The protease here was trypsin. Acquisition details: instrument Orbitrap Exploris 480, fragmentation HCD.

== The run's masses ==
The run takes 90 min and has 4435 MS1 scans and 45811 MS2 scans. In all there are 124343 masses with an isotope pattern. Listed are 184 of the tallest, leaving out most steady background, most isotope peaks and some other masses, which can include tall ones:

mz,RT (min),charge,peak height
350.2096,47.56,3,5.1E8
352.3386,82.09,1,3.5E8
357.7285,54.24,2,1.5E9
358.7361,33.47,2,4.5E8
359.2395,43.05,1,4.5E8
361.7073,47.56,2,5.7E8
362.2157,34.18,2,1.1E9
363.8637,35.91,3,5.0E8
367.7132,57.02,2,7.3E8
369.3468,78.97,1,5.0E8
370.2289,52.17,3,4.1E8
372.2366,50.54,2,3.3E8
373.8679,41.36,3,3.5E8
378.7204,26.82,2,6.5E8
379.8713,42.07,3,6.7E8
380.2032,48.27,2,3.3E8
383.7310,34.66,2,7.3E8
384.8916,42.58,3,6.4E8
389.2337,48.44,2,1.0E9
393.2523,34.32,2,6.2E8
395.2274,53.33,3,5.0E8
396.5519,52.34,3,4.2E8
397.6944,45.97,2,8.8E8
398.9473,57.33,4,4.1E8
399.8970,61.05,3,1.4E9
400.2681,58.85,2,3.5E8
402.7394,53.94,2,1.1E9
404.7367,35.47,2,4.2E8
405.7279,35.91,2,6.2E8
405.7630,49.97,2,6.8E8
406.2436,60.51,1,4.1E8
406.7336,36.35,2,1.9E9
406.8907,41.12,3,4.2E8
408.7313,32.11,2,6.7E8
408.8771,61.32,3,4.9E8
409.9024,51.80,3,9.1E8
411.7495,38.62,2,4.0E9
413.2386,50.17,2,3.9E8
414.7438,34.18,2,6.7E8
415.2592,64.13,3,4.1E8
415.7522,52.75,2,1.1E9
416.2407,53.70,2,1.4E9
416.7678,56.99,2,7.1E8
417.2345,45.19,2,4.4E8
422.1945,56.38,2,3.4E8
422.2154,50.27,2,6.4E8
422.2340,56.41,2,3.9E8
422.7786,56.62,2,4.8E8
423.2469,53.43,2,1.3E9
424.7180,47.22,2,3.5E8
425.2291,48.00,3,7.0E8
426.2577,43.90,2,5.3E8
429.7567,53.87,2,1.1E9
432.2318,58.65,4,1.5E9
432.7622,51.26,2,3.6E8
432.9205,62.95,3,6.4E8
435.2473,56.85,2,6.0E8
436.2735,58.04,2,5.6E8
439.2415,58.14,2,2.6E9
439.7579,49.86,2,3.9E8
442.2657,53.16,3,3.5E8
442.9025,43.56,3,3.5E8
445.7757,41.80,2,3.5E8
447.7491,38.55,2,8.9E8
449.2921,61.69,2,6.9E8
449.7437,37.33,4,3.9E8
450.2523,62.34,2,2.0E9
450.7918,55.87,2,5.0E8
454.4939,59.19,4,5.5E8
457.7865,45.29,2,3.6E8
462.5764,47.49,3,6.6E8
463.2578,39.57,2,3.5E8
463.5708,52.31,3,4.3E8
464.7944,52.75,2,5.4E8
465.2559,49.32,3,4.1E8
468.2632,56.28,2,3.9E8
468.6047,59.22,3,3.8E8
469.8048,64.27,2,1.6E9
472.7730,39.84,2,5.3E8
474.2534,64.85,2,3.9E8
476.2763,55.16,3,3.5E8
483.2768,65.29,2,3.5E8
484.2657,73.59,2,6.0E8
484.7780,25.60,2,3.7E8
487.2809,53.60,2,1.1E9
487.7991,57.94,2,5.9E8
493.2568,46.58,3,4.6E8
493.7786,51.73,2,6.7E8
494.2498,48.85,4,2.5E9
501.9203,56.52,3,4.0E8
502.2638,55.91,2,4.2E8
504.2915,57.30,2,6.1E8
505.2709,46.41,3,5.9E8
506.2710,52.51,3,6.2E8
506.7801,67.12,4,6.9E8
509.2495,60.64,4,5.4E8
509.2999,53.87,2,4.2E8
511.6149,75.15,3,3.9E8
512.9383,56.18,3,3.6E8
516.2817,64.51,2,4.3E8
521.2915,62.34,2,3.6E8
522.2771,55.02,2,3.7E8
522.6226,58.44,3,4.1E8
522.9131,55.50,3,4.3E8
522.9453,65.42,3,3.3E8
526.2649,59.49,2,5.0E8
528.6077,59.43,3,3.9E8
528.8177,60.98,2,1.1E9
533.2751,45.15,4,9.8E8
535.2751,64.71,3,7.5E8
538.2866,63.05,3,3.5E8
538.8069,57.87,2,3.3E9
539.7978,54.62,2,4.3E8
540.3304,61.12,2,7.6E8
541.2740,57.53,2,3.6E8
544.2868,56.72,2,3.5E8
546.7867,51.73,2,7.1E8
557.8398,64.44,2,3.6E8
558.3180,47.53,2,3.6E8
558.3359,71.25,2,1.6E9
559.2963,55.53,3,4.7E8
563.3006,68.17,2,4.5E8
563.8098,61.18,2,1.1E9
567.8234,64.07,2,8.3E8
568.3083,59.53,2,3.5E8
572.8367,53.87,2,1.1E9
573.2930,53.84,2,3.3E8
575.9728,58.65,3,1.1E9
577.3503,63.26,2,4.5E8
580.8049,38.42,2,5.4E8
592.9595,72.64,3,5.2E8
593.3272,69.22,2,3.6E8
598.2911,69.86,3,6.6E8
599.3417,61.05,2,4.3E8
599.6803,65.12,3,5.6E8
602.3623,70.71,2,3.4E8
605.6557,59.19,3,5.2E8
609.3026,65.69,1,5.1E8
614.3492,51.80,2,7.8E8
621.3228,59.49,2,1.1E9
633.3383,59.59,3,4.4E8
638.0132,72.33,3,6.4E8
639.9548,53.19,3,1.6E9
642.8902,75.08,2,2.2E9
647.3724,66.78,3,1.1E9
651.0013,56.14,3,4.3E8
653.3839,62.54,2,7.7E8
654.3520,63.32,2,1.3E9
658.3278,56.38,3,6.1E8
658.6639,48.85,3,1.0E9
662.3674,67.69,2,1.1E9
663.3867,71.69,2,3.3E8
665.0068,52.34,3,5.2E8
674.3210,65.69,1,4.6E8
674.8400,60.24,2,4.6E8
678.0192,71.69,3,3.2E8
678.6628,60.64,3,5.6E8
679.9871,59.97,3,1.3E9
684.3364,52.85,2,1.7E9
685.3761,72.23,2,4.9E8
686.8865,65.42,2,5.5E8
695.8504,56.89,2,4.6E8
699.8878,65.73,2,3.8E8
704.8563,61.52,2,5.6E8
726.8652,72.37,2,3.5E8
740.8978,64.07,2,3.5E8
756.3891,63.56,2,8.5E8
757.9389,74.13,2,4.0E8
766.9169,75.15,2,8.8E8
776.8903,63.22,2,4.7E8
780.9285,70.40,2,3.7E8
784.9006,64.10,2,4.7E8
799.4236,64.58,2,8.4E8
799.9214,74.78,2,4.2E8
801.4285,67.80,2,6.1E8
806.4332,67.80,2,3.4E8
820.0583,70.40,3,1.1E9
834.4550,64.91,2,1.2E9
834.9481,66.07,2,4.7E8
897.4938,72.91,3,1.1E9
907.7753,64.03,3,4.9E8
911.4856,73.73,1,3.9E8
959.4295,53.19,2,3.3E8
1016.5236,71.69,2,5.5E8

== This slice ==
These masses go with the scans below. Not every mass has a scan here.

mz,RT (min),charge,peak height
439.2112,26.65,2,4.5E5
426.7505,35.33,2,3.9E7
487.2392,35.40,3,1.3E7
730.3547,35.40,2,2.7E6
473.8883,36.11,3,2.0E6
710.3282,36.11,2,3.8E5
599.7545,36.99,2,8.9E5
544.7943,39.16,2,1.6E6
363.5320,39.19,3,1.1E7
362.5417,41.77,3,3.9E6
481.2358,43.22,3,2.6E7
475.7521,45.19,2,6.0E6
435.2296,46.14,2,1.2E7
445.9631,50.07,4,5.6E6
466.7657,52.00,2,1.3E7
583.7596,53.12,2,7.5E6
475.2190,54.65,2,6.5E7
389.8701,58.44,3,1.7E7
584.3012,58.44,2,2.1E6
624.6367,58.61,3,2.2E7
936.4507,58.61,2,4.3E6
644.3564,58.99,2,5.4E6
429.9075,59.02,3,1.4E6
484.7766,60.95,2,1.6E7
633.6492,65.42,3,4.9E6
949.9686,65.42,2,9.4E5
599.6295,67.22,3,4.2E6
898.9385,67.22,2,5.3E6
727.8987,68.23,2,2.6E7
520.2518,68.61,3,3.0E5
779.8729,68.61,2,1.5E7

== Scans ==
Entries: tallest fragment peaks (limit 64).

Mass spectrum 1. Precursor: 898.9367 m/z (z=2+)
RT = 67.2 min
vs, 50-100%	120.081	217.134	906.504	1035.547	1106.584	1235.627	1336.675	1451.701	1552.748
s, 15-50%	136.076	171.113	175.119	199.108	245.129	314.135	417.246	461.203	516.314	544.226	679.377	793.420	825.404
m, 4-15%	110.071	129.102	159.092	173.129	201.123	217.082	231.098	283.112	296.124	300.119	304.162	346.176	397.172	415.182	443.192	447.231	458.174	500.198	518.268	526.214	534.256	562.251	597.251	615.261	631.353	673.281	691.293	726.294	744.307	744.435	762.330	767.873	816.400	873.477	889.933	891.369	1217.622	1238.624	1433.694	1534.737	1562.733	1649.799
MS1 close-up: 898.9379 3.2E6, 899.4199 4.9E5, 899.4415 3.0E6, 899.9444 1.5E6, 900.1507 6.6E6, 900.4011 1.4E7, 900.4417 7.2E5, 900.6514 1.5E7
Marked peaks: y1 (175.119); y2 (304.162); y3 (417.246); y4 (516.314); y5 (679.377); y6 (793.420); y7 (906.504); y8 (1035.547); y9 (1106.584); y10 (1235.627); y11 (1336.675); y12 (1451.701); y13 (1552.748); y14 (1649.799); y14²⁺ (825.404); b2 (245.129); b3 (346.176); b4 (461.203); b5 (562.251); b6 (691.293); b7 (762.330); b8 (891.369); y10-H2O (1217.622); y12-H2O (1433.694); y13-H2O (1534.737); y13-H2O²⁺ (767.873); y14-H2O²⁺ (816.400); b4-H2O (443.192); b6-H2O (673.281); a2 (217.134); a5 (534.256); p-H2O²⁺ (889.933); int(PT-CO) (171.113); int(PT) (199.108); int(TD) (217.082); int(TE) (231.098); int(PTD-H2O) (296.124); int(PTD) (314.135); int(PTDT) (415.182); int(PTDTE) (544.226); int(PTDTEA) (615.261); imm F (120.081); imm Y (136.076)
Likeliest peptide: FPTDTEAELNYVLER (99%)
Probable second peptide in the scan: LSDEDMAYEILASQGR [z=2] - b2 (201.123); y4 (447.231); y5 (518.268); y6 (631.353); y7 (744.435); y8 (873.477); y11 (1238.624)

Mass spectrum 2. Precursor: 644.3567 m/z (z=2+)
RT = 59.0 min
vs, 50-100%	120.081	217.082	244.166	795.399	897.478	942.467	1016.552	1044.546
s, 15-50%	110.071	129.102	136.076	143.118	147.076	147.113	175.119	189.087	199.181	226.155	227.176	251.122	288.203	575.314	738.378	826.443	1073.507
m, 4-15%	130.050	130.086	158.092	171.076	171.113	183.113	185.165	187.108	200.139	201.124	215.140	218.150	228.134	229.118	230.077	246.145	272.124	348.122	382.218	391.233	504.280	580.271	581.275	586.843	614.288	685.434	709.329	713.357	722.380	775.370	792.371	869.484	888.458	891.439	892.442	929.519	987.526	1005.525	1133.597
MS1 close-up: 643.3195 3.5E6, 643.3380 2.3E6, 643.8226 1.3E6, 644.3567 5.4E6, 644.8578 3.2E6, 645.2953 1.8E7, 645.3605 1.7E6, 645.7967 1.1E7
Marked peaks: y1 (147.113); y2 (244.166); y3 (391.233); y10²⁺ (586.843); b2 (230.077); b5 (614.288); b6 (713.357); b7 (826.443); b8 (897.478); b9 (1044.546); y1-H2O (129.102); y1-NH3 (130.086); y2-H2O (226.155); a8 (869.484); a9 (1016.552); imm F (120.081)
Likeliest peptide: DNIRDVIAFPK (99%)

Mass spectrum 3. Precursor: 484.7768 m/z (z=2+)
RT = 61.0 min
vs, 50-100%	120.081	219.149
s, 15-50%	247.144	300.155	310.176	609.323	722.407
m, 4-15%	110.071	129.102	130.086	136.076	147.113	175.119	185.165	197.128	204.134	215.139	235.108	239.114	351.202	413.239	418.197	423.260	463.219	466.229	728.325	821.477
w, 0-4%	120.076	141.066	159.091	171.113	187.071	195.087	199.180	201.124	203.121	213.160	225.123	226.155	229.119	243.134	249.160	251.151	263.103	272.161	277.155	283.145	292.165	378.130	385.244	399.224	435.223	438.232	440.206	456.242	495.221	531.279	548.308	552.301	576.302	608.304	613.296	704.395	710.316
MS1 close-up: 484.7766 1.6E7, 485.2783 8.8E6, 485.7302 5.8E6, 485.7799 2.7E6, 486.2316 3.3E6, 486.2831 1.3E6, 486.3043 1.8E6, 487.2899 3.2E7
Marked peaks: y1 (147.113); y2 (310.176); y3 (423.260); y4 (552.301); y5 (609.323); y6 (722.407); y7 (821.477); b2 (247.144); y1-H2O (129.102); y1-NH3 (130.086); y2-H2O (292.165); y6-H2O (704.395); a2 (219.149); int(IG) (171.113); int(VI-CO) (185.165); int(GE) (187.071); int(VI) (213.160); int(EL-CO) (215.139); int(EL-H2O) (225.123); int(EL) (243.134); int(LY-CO) (249.160); int(LY) (277.155); int(IGE) (300.155); int(VIGE) (399.224); int(IGEL) (413.239); int(GELY) (463.219); imm F (120.081); imm Y (136.076)
Likeliest peptide: FVIGELYK (99%)

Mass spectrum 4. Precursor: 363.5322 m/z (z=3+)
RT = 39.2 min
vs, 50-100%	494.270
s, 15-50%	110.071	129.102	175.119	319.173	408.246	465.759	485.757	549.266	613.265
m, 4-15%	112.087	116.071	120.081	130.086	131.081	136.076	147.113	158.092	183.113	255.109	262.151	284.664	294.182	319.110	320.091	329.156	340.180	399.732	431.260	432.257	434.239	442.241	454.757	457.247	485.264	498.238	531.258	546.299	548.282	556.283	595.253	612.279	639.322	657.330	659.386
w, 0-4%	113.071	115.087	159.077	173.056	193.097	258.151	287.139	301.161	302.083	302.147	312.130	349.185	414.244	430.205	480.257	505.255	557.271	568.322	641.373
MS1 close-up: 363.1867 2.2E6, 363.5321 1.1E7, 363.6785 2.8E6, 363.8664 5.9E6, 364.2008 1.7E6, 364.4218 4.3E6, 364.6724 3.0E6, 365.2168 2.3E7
Marked peaks: y1 (175.119); y2 (262.151); y3 (319.173); y4 (432.257); y5 (546.299); y6 (659.386); y7²⁺ (408.246); y8²⁺ (465.759); y9²⁺ (494.270); b2 (159.077); b4 (430.205); b6 (657.330); y1-NH3 (158.092); y3-H2O (301.161); y3-NH3 (302.147); y4-H2O (414.244); y6-H2O (641.373); y7-NH3²⁺ (399.732); y8-NH3²⁺ (457.247); y9-H2O²⁺ (485.264); y9-NH3²⁺ (485.757); b6-H2O (639.322); a2 (131.081); int(GD) (173.056); int(GDR) (329.156); int(GDRL) (442.241); imm R-NH3 (112.087)
Likeliest peptide: TGDRLNIGSR (99%)

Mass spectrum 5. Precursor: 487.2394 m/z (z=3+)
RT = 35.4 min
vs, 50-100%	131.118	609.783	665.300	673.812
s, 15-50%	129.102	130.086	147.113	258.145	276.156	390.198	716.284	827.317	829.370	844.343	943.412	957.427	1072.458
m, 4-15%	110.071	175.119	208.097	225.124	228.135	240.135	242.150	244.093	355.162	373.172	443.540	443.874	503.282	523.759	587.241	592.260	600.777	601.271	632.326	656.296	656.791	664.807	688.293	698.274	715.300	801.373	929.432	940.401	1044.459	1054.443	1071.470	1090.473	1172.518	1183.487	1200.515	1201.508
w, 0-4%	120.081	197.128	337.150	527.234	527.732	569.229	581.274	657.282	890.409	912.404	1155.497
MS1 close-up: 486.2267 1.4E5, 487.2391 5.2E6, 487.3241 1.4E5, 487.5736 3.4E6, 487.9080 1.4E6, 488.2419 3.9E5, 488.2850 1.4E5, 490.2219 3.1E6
Marked peaks: y1 (147.113); y2 (276.156); y3 (390.198); y4 (503.282); y5 (632.326); y7 (890.409); y8²⁺ (523.759); y9²⁺ (581.274); y10²⁺ (609.783); y11²⁺ (673.812); b2 (242.150); b8 (957.427); y1-H2O (129.102); y1-NH3 (130.086); y2-H2O (258.145); y3-NH3 (373.172); y10-H2O²⁺ (600.777); y10-NH3²⁺ (601.271); y11-H2O²⁺ (664.807); y11-NH3²⁺ (665.300); b2-NH3 (225.124); b8-NH3 (940.401); a8 (929.432); int(LN) (228.135); int(NE) (244.093)
Likeliest peptide: LQGDREEELNEK (99%)

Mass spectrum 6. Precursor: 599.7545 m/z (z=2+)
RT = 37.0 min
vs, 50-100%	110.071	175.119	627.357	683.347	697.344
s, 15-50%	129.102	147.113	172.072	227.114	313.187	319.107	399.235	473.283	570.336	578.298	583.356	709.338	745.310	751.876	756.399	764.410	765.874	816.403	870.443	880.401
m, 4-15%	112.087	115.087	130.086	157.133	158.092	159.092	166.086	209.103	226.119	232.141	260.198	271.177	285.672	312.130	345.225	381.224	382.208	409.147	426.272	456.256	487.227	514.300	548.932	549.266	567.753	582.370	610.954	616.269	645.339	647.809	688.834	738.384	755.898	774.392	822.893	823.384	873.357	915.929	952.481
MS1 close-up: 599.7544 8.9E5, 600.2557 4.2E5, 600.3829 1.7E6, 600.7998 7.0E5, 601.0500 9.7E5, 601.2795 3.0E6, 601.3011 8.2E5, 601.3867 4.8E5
Marked peaks: y1 (147.113); y2 (260.198); y5 (578.298); y6 (709.338); y7 (823.384); y8 (880.401); b3 (172.072); b4 (319.107); y1-H2O (129.102); y1-NH3 (130.086); y5-CH4SO (514.300); y6-CH4SO (645.339); y8-CH4SO (816.403); b5-CH4SO (312.130); p-CH4SO²⁺ (567.753)
Likeliest peptide: GGGM[+15.9949]GNMGNM[+15.9949]LK (90%)

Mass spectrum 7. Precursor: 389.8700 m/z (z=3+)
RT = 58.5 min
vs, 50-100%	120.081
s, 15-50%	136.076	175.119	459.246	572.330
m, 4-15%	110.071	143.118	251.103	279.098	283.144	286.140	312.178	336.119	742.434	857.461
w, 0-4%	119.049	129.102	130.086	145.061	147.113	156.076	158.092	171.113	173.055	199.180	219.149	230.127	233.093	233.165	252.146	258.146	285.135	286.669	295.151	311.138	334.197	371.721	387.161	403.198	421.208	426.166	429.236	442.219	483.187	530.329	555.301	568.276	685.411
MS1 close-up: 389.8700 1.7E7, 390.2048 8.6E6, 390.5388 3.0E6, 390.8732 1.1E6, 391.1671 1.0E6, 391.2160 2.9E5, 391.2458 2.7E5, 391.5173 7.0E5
Marked peaks: y1 (175.119); y2 (312.178); y3 (459.246); y3²⁺ (230.127); y4 (572.330); y4²⁺ (286.669); y5 (685.411); y6 (742.434); y6²⁺ (371.721); y7 (857.461); y7²⁺ (429.236); b2 (311.138); b3 (426.166); b4 (483.187); y1-NH3 (158.092); y2-NH3 (295.151); y3-NH3 (442.219); y4-NH3 (555.301); a2 (283.144); int(GI-CO) (143.118); int(DG-CO) (145.061); int(GI) (171.113); int(DG) (173.055); int(YD-CO) (251.103); int(YD) (279.098); int(FH) (285.135); int(DGI) (286.140); int(YDG) (336.119); imm H (110.071); imm F (120.081); imm Y (136.076)
Likeliest peptide: FYDGIIFHR (99%)

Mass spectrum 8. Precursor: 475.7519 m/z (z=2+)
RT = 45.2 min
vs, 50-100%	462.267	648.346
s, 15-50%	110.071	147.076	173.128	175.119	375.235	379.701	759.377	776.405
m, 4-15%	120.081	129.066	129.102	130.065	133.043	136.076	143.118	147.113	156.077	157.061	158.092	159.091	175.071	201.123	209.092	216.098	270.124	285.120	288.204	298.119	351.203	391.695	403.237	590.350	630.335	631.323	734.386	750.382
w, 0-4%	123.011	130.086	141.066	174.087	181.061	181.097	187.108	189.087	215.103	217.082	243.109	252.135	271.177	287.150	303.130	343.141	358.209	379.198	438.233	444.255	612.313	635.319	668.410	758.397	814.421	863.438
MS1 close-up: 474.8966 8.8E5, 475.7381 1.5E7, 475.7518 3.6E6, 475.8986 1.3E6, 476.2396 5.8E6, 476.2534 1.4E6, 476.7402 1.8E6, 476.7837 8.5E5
Marked peaks: y1 (147.113); y6 (590.350); y7 (750.382); b2 (201.123); y1-H2O (129.102); y1-NH3 (130.086); b3-H2O (343.141); a2 (173.128); imm C(cam) (133.043)
Likeliest peptide: SIC[+57.0215]GSSLVK (90%)

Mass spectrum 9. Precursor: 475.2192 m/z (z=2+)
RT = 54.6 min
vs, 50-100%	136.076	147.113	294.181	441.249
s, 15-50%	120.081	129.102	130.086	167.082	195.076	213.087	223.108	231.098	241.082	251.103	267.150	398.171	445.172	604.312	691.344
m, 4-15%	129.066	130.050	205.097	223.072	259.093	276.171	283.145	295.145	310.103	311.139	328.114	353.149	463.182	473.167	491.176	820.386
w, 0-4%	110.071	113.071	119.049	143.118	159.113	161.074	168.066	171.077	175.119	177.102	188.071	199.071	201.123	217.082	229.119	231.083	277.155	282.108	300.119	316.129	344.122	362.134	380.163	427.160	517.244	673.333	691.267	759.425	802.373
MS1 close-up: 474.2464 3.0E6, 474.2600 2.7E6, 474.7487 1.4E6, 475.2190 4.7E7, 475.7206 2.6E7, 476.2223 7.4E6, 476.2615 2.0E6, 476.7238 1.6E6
Marked peaks: y1 (147.113); y2 (294.181); y3 (441.249); y4 (604.312); y5 (691.344); y6 (820.386); b2 (259.093); y1-H2O (129.102); y1-NH3 (130.086); y2-H2O (276.171); y2-NH3 (277.155); y5-H2O (673.333); y6-H2O (802.373); b2-H2O (241.082); b3-H2O (328.114); b4-H2O (491.176); a2 (231.098); int(ES-H2O) (199.071); int(ES) (217.082); int(SY-CO) (223.108); int(SY) (251.103); int(FF-CO) (267.150); int(YF-CO) (283.145); int(FF) (295.145); int(YF) (311.139); int(SYF-H2O) (380.163); int(SYF) (398.171); imm F (120.081); imm Y (136.076)
Likeliest peptide: EESYFFK (99%)

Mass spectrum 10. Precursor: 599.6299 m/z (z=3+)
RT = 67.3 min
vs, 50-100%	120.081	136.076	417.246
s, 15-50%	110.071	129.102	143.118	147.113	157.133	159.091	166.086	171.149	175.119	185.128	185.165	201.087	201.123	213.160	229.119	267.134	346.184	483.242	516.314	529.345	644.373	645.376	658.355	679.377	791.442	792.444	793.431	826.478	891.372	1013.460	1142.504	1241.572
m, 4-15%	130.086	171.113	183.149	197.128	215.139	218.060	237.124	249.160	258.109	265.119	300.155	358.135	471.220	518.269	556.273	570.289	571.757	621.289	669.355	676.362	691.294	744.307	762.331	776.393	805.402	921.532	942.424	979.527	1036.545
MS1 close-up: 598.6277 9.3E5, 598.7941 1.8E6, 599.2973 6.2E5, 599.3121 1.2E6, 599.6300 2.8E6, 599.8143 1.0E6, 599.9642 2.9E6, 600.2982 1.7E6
The same neutral mass as scan 1, in a different charge state and at about the same time. Shared peaks include that scan's b6, b7, b8, y1, y3, y4 and y5.
Marked peaks: y1 (175.119); y3 (417.246); y4 (516.314); y5 (679.377); b6 (691.294); b7 (762.331); b8 (891.372); y6-NH3 (776.393); imm F (120.081); imm Y (136.076)
Likeliest peptide: FPTDTEAELNYVLER (99%)

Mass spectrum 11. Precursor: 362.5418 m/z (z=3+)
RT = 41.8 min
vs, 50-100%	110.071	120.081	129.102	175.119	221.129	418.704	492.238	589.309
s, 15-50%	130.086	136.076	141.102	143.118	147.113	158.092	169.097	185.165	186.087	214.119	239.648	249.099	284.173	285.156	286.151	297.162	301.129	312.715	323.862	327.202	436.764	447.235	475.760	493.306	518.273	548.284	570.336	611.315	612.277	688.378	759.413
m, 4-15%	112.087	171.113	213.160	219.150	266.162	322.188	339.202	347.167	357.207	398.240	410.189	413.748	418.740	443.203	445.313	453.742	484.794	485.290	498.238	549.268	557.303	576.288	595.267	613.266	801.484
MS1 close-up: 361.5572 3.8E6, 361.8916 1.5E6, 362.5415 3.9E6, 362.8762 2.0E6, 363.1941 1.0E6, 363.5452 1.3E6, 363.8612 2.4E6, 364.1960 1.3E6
Marked peaks: y1 (147.113); y2 (284.173); y3 (447.235); y4 (518.273); y5 (589.309); y6 (688.378); y7 (759.413); b2 (213.160); b3 (327.202); b4 (398.240); y1-H2O (129.102); y1-NH3 (130.086); y2-H2O (266.162); a2 (185.165); int(VNA) (285.156); int(AAYH) (443.203); imm H (110.071); imm Y (136.076)
Likeliest peptide: IVNAVAAYHK (99%)

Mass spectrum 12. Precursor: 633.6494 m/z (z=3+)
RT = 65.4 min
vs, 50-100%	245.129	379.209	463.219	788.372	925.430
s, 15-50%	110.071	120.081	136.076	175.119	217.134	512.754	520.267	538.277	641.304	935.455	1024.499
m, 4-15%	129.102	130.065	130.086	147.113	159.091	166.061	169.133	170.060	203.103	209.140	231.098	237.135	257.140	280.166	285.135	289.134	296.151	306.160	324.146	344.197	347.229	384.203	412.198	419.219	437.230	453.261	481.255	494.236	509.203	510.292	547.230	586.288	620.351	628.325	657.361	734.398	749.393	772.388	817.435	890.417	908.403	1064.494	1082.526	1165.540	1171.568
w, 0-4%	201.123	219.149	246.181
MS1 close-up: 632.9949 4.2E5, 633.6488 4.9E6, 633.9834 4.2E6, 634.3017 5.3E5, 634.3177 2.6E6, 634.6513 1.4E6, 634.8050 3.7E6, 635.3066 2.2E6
Marked peaks: y1 (147.113); y2 (246.181); y3 (347.229); y4 (510.292); y5 (657.361); y6 (772.388); y7 (935.455); y8 (1064.494); y9 (1165.540); b2 (324.146); b3 (437.230); b4 (538.277); b6 (734.398); y1-H2O (129.102); y1-NH3 (130.086); b3-H2O (419.219); b4-H2O (520.267); b7-H2O (817.435); a2 (296.151); imm H (110.071); imm F (120.081); imm Y (136.076); imm W (159.091)
Likeliest peptide: HWLTPVTEYDFYTVK (99%)

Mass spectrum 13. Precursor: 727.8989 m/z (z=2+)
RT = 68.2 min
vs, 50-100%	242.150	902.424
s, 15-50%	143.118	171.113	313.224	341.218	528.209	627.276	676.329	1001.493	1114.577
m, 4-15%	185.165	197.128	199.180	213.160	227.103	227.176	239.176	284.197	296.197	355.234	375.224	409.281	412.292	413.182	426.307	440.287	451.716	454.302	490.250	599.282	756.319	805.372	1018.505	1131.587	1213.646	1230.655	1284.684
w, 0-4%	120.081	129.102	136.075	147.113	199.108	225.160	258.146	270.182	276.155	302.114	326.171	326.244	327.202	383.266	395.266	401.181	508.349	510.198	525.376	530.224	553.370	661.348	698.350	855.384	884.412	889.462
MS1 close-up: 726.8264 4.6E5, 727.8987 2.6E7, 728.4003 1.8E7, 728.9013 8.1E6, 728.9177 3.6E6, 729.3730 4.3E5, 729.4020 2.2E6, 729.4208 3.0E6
Marked peaks: y1 (147.113); y2 (276.155); y3 (375.224); y4 (490.250); y5 (676.329); y6 (805.372); y7 (902.424); y7²⁺ (451.716); y8 (1001.493); y9 (1114.577); y10 (1213.646); y11 (1284.684); b2 (171.113); b3 (242.150); b4 (341.218); b5 (454.302); b6 (553.370); y1-H2O (129.102); y2-H2O (258.146); y7-H2O (884.412); a2 (143.118); a4 (313.224); a5 (426.307); a6 (525.376); int(VI-CO) (185.165); int(VP) (197.128); int(PE-CO) (199.108); int(VI) (213.160); int(PE) (227.103); int(IAV) (284.197); int(WD) (302.114); int(VPE) (326.171); int(AVIV) (383.266); int(WDV) (401.181); int(VIVP) (409.281); int(PEW) (413.182); int(PEWD) (528.209); int(EWDV) (530.224); int(PEWDV) (627.276); int(PEWDVE) (756.319)
Likeliest peptide: GIAVIVPEWDVEK (99%)

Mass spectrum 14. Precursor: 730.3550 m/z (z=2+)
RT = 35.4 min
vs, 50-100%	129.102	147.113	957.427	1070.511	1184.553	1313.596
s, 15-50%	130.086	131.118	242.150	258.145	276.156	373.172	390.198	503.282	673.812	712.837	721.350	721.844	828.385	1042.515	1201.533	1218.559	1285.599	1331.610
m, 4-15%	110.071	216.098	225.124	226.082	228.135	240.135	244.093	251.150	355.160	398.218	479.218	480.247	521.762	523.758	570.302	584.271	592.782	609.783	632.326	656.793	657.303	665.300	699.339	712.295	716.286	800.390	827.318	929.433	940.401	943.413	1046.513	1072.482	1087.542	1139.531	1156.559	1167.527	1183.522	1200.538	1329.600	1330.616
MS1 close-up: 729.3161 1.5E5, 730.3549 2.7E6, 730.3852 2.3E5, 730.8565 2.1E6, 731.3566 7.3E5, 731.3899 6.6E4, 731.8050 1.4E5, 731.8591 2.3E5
The same neutral mass as scan 5, at another charge and at about the same time. Shared peaks include that scan's y1, y2, y3, y4, y5, y8²⁺, y10²⁺ and y11²⁺.
Marked peaks: y1 (147.113); y2 (276.156); y3 (390.198); y4 (503.282); y5 (632.326); y8 (1046.513); y8²⁺ (523.758); y10 (1218.559); y10²⁺ (609.783); y11²⁺ (673.812); b2 (242.150); b5 (570.302); b6 (699.339); b7 (828.385); b8 (957.427); b8²⁺ (479.218); b9 (1070.511); b10 (1184.553); b10²⁺ (592.782); b11 (1313.596); b11²⁺ (657.303); y1-H2O (129.102); y1-NH3 (130.086); y2-H2O (258.145); y3-NH3 (373.172); y10-NH3 (1201.533); y11-NH3 (1329.600); y11-NH3²⁺ (665.300); b2-NH3 (225.124); b8-NH3 (940.401); b10-NH3 (1167.527); b10-NH3²⁺ (584.271); a7 (800.390); a8 (929.433); a9 (1042.515); a10 (1156.559); a11 (1285.599); p-H2O²⁺ (721.350); p-NH3²⁺ (721.844); int(NE-CO) (216.098); int(NE-H2O) (226.082); int(LN) (228.135); int(NE) (244.093)
Likeliest peptide: LQGDREEELNEK (99%)

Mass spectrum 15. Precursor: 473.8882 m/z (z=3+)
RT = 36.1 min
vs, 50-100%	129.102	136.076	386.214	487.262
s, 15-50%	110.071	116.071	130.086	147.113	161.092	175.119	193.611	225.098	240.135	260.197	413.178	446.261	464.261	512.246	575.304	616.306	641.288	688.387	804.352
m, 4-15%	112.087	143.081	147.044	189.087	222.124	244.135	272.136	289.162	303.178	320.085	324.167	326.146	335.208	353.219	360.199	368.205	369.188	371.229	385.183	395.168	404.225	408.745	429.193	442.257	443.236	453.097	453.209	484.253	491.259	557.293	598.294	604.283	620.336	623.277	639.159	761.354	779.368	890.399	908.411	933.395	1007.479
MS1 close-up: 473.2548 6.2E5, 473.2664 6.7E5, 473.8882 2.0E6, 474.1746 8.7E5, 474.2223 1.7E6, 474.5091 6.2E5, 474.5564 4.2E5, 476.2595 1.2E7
Marked peaks: y1 (175.119); y2 (289.162); y3 (386.214); y3²⁺ (193.611); y4 (487.262); y4²⁺ (244.135); y5 (616.306); y6 (779.368); y7 (908.411); y8 (1007.479); b2 (189.087); b4 (413.178); b5 (512.246); b6 (641.288); b7 (804.352); b8 (933.395); b11²⁺ (623.277); y2-NH3 (272.136); y3-H2O (368.205); y3-NH3 (369.188); y5-H2O (598.294); y6-H2O (761.354); y7-H2O (890.399); b4-H2O (395.168); a2 (161.092); a4 (385.183); a5 (484.253); int(SH) (225.098); int(SHV) (324.167); int(TSH) (326.146); int(SHVE) (453.209); imm H (110.071); imm R-NH3 (112.087); imm Y (136.076)
Likeliest peptide: STSHVEYETPNR (99%)

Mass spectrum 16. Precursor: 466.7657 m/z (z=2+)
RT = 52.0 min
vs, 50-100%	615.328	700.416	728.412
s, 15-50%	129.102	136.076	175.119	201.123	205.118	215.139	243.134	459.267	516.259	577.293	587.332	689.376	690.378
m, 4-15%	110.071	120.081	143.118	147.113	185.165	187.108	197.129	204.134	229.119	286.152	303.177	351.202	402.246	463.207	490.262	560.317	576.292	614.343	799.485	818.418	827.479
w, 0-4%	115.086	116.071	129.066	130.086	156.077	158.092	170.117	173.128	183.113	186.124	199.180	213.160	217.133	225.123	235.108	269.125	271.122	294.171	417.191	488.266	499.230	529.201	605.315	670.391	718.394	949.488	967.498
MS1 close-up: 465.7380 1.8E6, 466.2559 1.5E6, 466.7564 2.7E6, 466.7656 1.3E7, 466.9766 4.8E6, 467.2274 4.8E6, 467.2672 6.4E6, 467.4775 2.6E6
Marked peaks: y2 (205.118); b3 (417.191); b4 (516.259); b5 (615.328); b6 (728.412); b7 (827.479); y2-H2O (187.108); b2-NH3 (271.122); b4-NH3 (499.230); a4 (488.266); a5 (587.332); a6 (700.416); a7 (799.485)
Likeliest peptide: MREVVIVS (98%)

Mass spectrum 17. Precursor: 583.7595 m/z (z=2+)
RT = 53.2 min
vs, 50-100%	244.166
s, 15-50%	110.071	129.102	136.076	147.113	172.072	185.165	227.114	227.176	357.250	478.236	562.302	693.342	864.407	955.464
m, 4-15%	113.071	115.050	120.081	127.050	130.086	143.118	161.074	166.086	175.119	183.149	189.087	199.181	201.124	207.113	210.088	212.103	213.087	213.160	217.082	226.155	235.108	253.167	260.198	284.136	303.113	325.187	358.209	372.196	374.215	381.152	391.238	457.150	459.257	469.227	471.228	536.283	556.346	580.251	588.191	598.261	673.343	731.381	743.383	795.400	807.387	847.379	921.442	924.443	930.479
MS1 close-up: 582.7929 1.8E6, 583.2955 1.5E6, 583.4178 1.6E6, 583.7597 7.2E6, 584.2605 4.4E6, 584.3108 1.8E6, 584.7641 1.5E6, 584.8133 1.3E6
Compared with scan 6, this peptide measures about 31.99 Da lighter. Shared peaks include that scan's b3, y1 and y2.
Marked peaks: y1 (147.113); y2 (260.198); y3 (391.238); y5 (562.302); y6 (693.342); y7 (807.387); y8 (864.407); b2 (115.050); b3 (172.072); b4 (303.113); y1-H2O (129.102); y1-NH3 (130.086); y3-NH3 (374.215); y8-NH3 (847.379); b6-NH3 (457.150); b7-NH3 (588.191)
Likeliest peptide: GGGMGNMGNMLK (99%)

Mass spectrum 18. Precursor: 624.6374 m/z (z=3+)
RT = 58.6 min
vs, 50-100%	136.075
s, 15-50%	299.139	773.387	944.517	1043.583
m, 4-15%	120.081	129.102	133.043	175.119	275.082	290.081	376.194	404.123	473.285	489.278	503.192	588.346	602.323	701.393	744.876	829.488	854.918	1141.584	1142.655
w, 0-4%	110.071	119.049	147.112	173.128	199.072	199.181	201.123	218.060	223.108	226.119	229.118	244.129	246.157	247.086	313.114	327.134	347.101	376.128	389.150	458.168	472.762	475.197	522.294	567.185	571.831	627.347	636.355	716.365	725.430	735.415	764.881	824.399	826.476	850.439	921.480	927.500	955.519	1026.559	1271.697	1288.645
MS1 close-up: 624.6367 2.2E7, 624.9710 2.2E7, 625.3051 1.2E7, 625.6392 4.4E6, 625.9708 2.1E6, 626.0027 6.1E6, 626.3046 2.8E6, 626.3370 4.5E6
Marked peaks: y1 (175.119); y2 (246.157); y4 (473.285); y5 (602.323); y6 (701.393); y7 (829.488); y8 (944.517); y8²⁺ (472.762); y9 (1043.583); y9²⁺ (522.294); y10 (1142.655); y10²⁺ (571.831); y11 (1271.697); y11²⁺ (636.355); y12²⁺ (716.365); y13²⁺ (744.876); y14²⁺ (773.387); y15²⁺ (854.918); b2 (327.134); y9-NH3 (1026.559); y11-H2O²⁺ (627.347); y14-NH3²⁺ (764.881); a2 (299.139); int(EV-CO) (201.123); int(GC[+57.0215]) (218.060); int(EV) (229.118); int(DK) (244.129); int(GGC[+57.0215]) (275.082); int(C[+57.0215]E) (290.081); int(GC[+57.0215]E) (347.101); int(C[+57.0215]EV) (389.150); int(GGC[+57.0215]E) (404.123); imm C(cam) (133.043); imm Y (136.075)
Likeliest peptide: YYGGC[+57.0215]EVVDKVENLAR (99%)

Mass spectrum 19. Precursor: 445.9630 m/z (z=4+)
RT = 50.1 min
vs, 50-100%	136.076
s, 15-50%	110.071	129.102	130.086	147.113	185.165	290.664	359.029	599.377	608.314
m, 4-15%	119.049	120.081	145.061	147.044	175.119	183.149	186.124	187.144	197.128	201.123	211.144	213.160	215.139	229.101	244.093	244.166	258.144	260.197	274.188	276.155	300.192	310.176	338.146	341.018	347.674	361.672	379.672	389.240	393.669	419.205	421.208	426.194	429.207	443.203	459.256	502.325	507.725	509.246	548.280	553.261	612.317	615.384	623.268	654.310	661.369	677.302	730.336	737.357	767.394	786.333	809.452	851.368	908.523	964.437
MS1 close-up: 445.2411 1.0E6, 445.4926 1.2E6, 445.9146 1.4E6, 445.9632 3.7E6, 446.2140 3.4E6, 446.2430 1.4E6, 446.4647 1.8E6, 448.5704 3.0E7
Marked peaks: y1 (147.113); y2 (310.176); y4 (553.261); y5 (654.310); y6 (767.394); y12²⁺ (737.357); b7 (786.333); b7²⁺ (393.669); b8²⁺ (443.203); b9²⁺ (507.725); y1-H2O (129.102); y1-NH3 (130.086); y3-NH3 (421.208); imm H (110.071); imm F (120.081); imm Y (136.076)
Likeliest peptide: YGSGHFHVEITDQYK (99%)

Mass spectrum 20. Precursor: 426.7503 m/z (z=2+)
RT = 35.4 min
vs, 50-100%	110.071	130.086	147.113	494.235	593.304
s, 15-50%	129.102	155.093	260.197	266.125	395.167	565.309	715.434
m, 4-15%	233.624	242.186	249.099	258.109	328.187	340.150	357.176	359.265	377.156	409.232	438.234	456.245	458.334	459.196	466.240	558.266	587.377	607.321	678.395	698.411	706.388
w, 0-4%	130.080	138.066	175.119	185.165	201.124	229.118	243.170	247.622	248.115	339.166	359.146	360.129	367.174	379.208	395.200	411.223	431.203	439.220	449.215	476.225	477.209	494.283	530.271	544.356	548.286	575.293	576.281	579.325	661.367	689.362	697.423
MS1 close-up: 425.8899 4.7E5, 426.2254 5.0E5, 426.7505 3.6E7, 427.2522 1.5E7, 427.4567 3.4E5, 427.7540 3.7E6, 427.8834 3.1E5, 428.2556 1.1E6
Marked peaks: y1 (147.113); y2 (260.197); y3 (359.265); y4 (458.334); y5 (587.377); y6 (715.434); b2 (266.125); b3 (395.167); b4 (494.235); b4²⁺ (247.622); b5 (593.304); b6 (706.388); y1-H2O (129.102); y1-NH3 (130.086); y2-H2O (242.186); y2-NH3 (243.170); y6-H2O (697.423); y6-NH3 (698.411); b2-H2O (248.115); b2-NH3 (249.099); b3-H2O (377.156); b4-H2O (476.225); b4-NH3 (477.209); b5-H2O (575.293); b5-NH3 (576.281); b6-NH3 (689.362); a3 (367.174); a4 (466.240); a5 (565.309); a6 (678.395); int(EV-CO) (201.124); int(EV) (229.118); int(QE) (258.109); int(EVV) (328.187); int(QEV-H2O) (339.166); int(QEV) (357.176); int(QEVV) (456.245); imm H (110.071)
Likeliest peptide: HQEVVLK (99%)

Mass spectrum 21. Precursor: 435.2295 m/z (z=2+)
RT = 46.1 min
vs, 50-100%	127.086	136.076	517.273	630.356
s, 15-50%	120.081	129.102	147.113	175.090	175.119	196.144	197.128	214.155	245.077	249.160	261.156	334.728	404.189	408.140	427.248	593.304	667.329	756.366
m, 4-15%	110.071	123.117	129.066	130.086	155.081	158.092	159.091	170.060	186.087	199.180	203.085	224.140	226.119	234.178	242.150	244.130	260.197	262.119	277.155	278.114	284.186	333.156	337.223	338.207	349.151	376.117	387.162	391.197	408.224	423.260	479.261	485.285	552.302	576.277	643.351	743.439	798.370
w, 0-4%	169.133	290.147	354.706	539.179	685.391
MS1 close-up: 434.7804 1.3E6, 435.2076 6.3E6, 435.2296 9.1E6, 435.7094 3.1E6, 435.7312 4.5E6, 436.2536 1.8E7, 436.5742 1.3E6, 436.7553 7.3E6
Marked peaks: y1 (147.113); y2 (261.156); y3 (408.224); y4 (479.261); y5 (593.304); y6 (756.366); b2 (277.155); b3 (391.197); y1-H2O (129.102); y1-NH3 (130.086); y2-NH3 (244.130); y5-NH3 (576.277); a2 (249.160); int(NAF) (333.156); int(YNA) (349.151); imm F (120.081); imm Y (136.076)
Likeliest peptide: LYNAFNK (99%)

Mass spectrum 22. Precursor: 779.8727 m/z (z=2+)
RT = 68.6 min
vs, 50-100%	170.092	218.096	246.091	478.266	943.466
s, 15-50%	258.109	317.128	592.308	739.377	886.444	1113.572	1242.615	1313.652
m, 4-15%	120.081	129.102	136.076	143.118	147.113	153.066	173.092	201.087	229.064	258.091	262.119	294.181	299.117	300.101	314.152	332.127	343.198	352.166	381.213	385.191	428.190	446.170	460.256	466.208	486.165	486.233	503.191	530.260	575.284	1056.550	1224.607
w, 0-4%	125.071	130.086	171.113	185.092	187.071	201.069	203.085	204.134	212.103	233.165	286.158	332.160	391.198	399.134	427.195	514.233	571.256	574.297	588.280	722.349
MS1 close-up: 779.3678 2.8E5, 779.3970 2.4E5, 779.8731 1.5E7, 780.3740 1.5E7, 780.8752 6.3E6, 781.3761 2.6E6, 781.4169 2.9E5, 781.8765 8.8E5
Marked peaks: y1 (147.113); y2 (294.181); y3 (381.213); y4 (478.266); y5 (592.308); y6 (739.377); y7 (886.444); y8 (943.466); y9 (1056.550); y10 (1113.572); y11 (1242.615); y12 (1313.652); b2 (246.091); b3 (317.128); b4 (446.170); b5 (503.191); y1-H2O (129.102); y1-NH3 (130.086); y4-H2O (460.256); y5-H2O (574.297); y5-NH3 (575.284); y6-NH3 (722.349); y11-H2O (1224.607); b2-NH3 (229.064); b3-H2O (299.117); b3-NH3 (300.101); b5-NH3 (486.165); a2 (218.096); int(GI-CO) (143.118); int(GI) (171.113); int(AE-CO) (173.092); int(PS) (185.092); int(EG) (187.071); int(AE) (201.087); int(MA) (203.085); int(NP) (212.103); int(AEG) (258.109); int(FN) (262.119); int(PSF-H2O) (314.152); int(MAE) (332.127); int(PSF) (332.160); int(GFF) (352.166); int(GFFN) (466.208); imm F (120.081)
Likeliest peptide: NMAEGIGFFNPSFK (99%)

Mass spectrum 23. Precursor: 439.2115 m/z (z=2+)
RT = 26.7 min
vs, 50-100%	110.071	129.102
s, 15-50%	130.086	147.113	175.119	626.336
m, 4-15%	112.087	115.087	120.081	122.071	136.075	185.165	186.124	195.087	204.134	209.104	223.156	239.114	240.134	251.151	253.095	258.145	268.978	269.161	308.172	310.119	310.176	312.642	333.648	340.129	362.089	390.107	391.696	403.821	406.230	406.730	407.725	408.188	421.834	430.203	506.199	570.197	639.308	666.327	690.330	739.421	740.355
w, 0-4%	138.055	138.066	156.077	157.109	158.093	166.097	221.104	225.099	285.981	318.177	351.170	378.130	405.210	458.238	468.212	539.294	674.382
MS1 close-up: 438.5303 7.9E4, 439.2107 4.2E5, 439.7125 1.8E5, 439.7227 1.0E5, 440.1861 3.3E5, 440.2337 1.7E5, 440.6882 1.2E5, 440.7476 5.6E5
Marked peaks: y1 (147.113); y2 (204.134); y3 (318.177); y4 (405.210); y6 (639.308); y7 (740.355); b2 (239.114); y1-H2O (129.102); y1-NH3 (130.086); y2-H2O (186.124); b2-H2O (221.104); p-H2O²⁺ (430.203); imm H (110.071); imm F (120.081)
Likeliest peptide: HTSFSNGK (99%)

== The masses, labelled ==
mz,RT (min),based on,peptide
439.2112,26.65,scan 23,HTSFSNGK
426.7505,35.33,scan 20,HQEVVLK
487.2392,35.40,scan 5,LQGDREEELNEK
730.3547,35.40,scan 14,LQGDREEELNEK
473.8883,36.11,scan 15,STSHVEYETPNR
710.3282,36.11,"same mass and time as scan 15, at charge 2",STSHVEYETPNR
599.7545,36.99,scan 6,GGGM[+15.9949]GNMGNM[+15.9949]LK
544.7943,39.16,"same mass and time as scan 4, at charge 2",TGDRLNIGSR
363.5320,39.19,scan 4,TGDRLNIGSR
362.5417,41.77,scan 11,IVNAVAAYHK
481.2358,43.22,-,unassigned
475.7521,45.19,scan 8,SIC[+57.0215]GSSLVK
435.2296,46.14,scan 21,LYNAFNK
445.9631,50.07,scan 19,YGSGHFHVEITDQYK
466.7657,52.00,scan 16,MREVVIVS
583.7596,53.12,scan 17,GGGMGNMGNMLK
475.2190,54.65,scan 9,EESYFFK
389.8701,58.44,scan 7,FYDGIIFHR
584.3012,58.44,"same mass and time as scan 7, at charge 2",FYDGIIFHR
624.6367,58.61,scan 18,YYGGC[+57.0215]EVVDKVENLAR
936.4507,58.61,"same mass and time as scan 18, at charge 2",YYGGC[+57.0215]EVVDKVENLAR
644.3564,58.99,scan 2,DNIRDVIAFPK
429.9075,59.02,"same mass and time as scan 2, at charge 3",DNIRDVIAFPK
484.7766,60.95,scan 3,FVIGELYK
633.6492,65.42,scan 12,HWLTPVTEYDFYTVK
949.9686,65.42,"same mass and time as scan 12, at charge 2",HWLTPVTEYDFYTVK
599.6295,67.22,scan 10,FPTDTEAELNYVLER
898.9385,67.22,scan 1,FPTDTEAELNYVLER
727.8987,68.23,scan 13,GIAVIVPEWDVEK
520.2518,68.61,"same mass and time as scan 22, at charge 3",NMAEGIGFFNPSFK
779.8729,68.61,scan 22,NMAEGIGFFNPSFK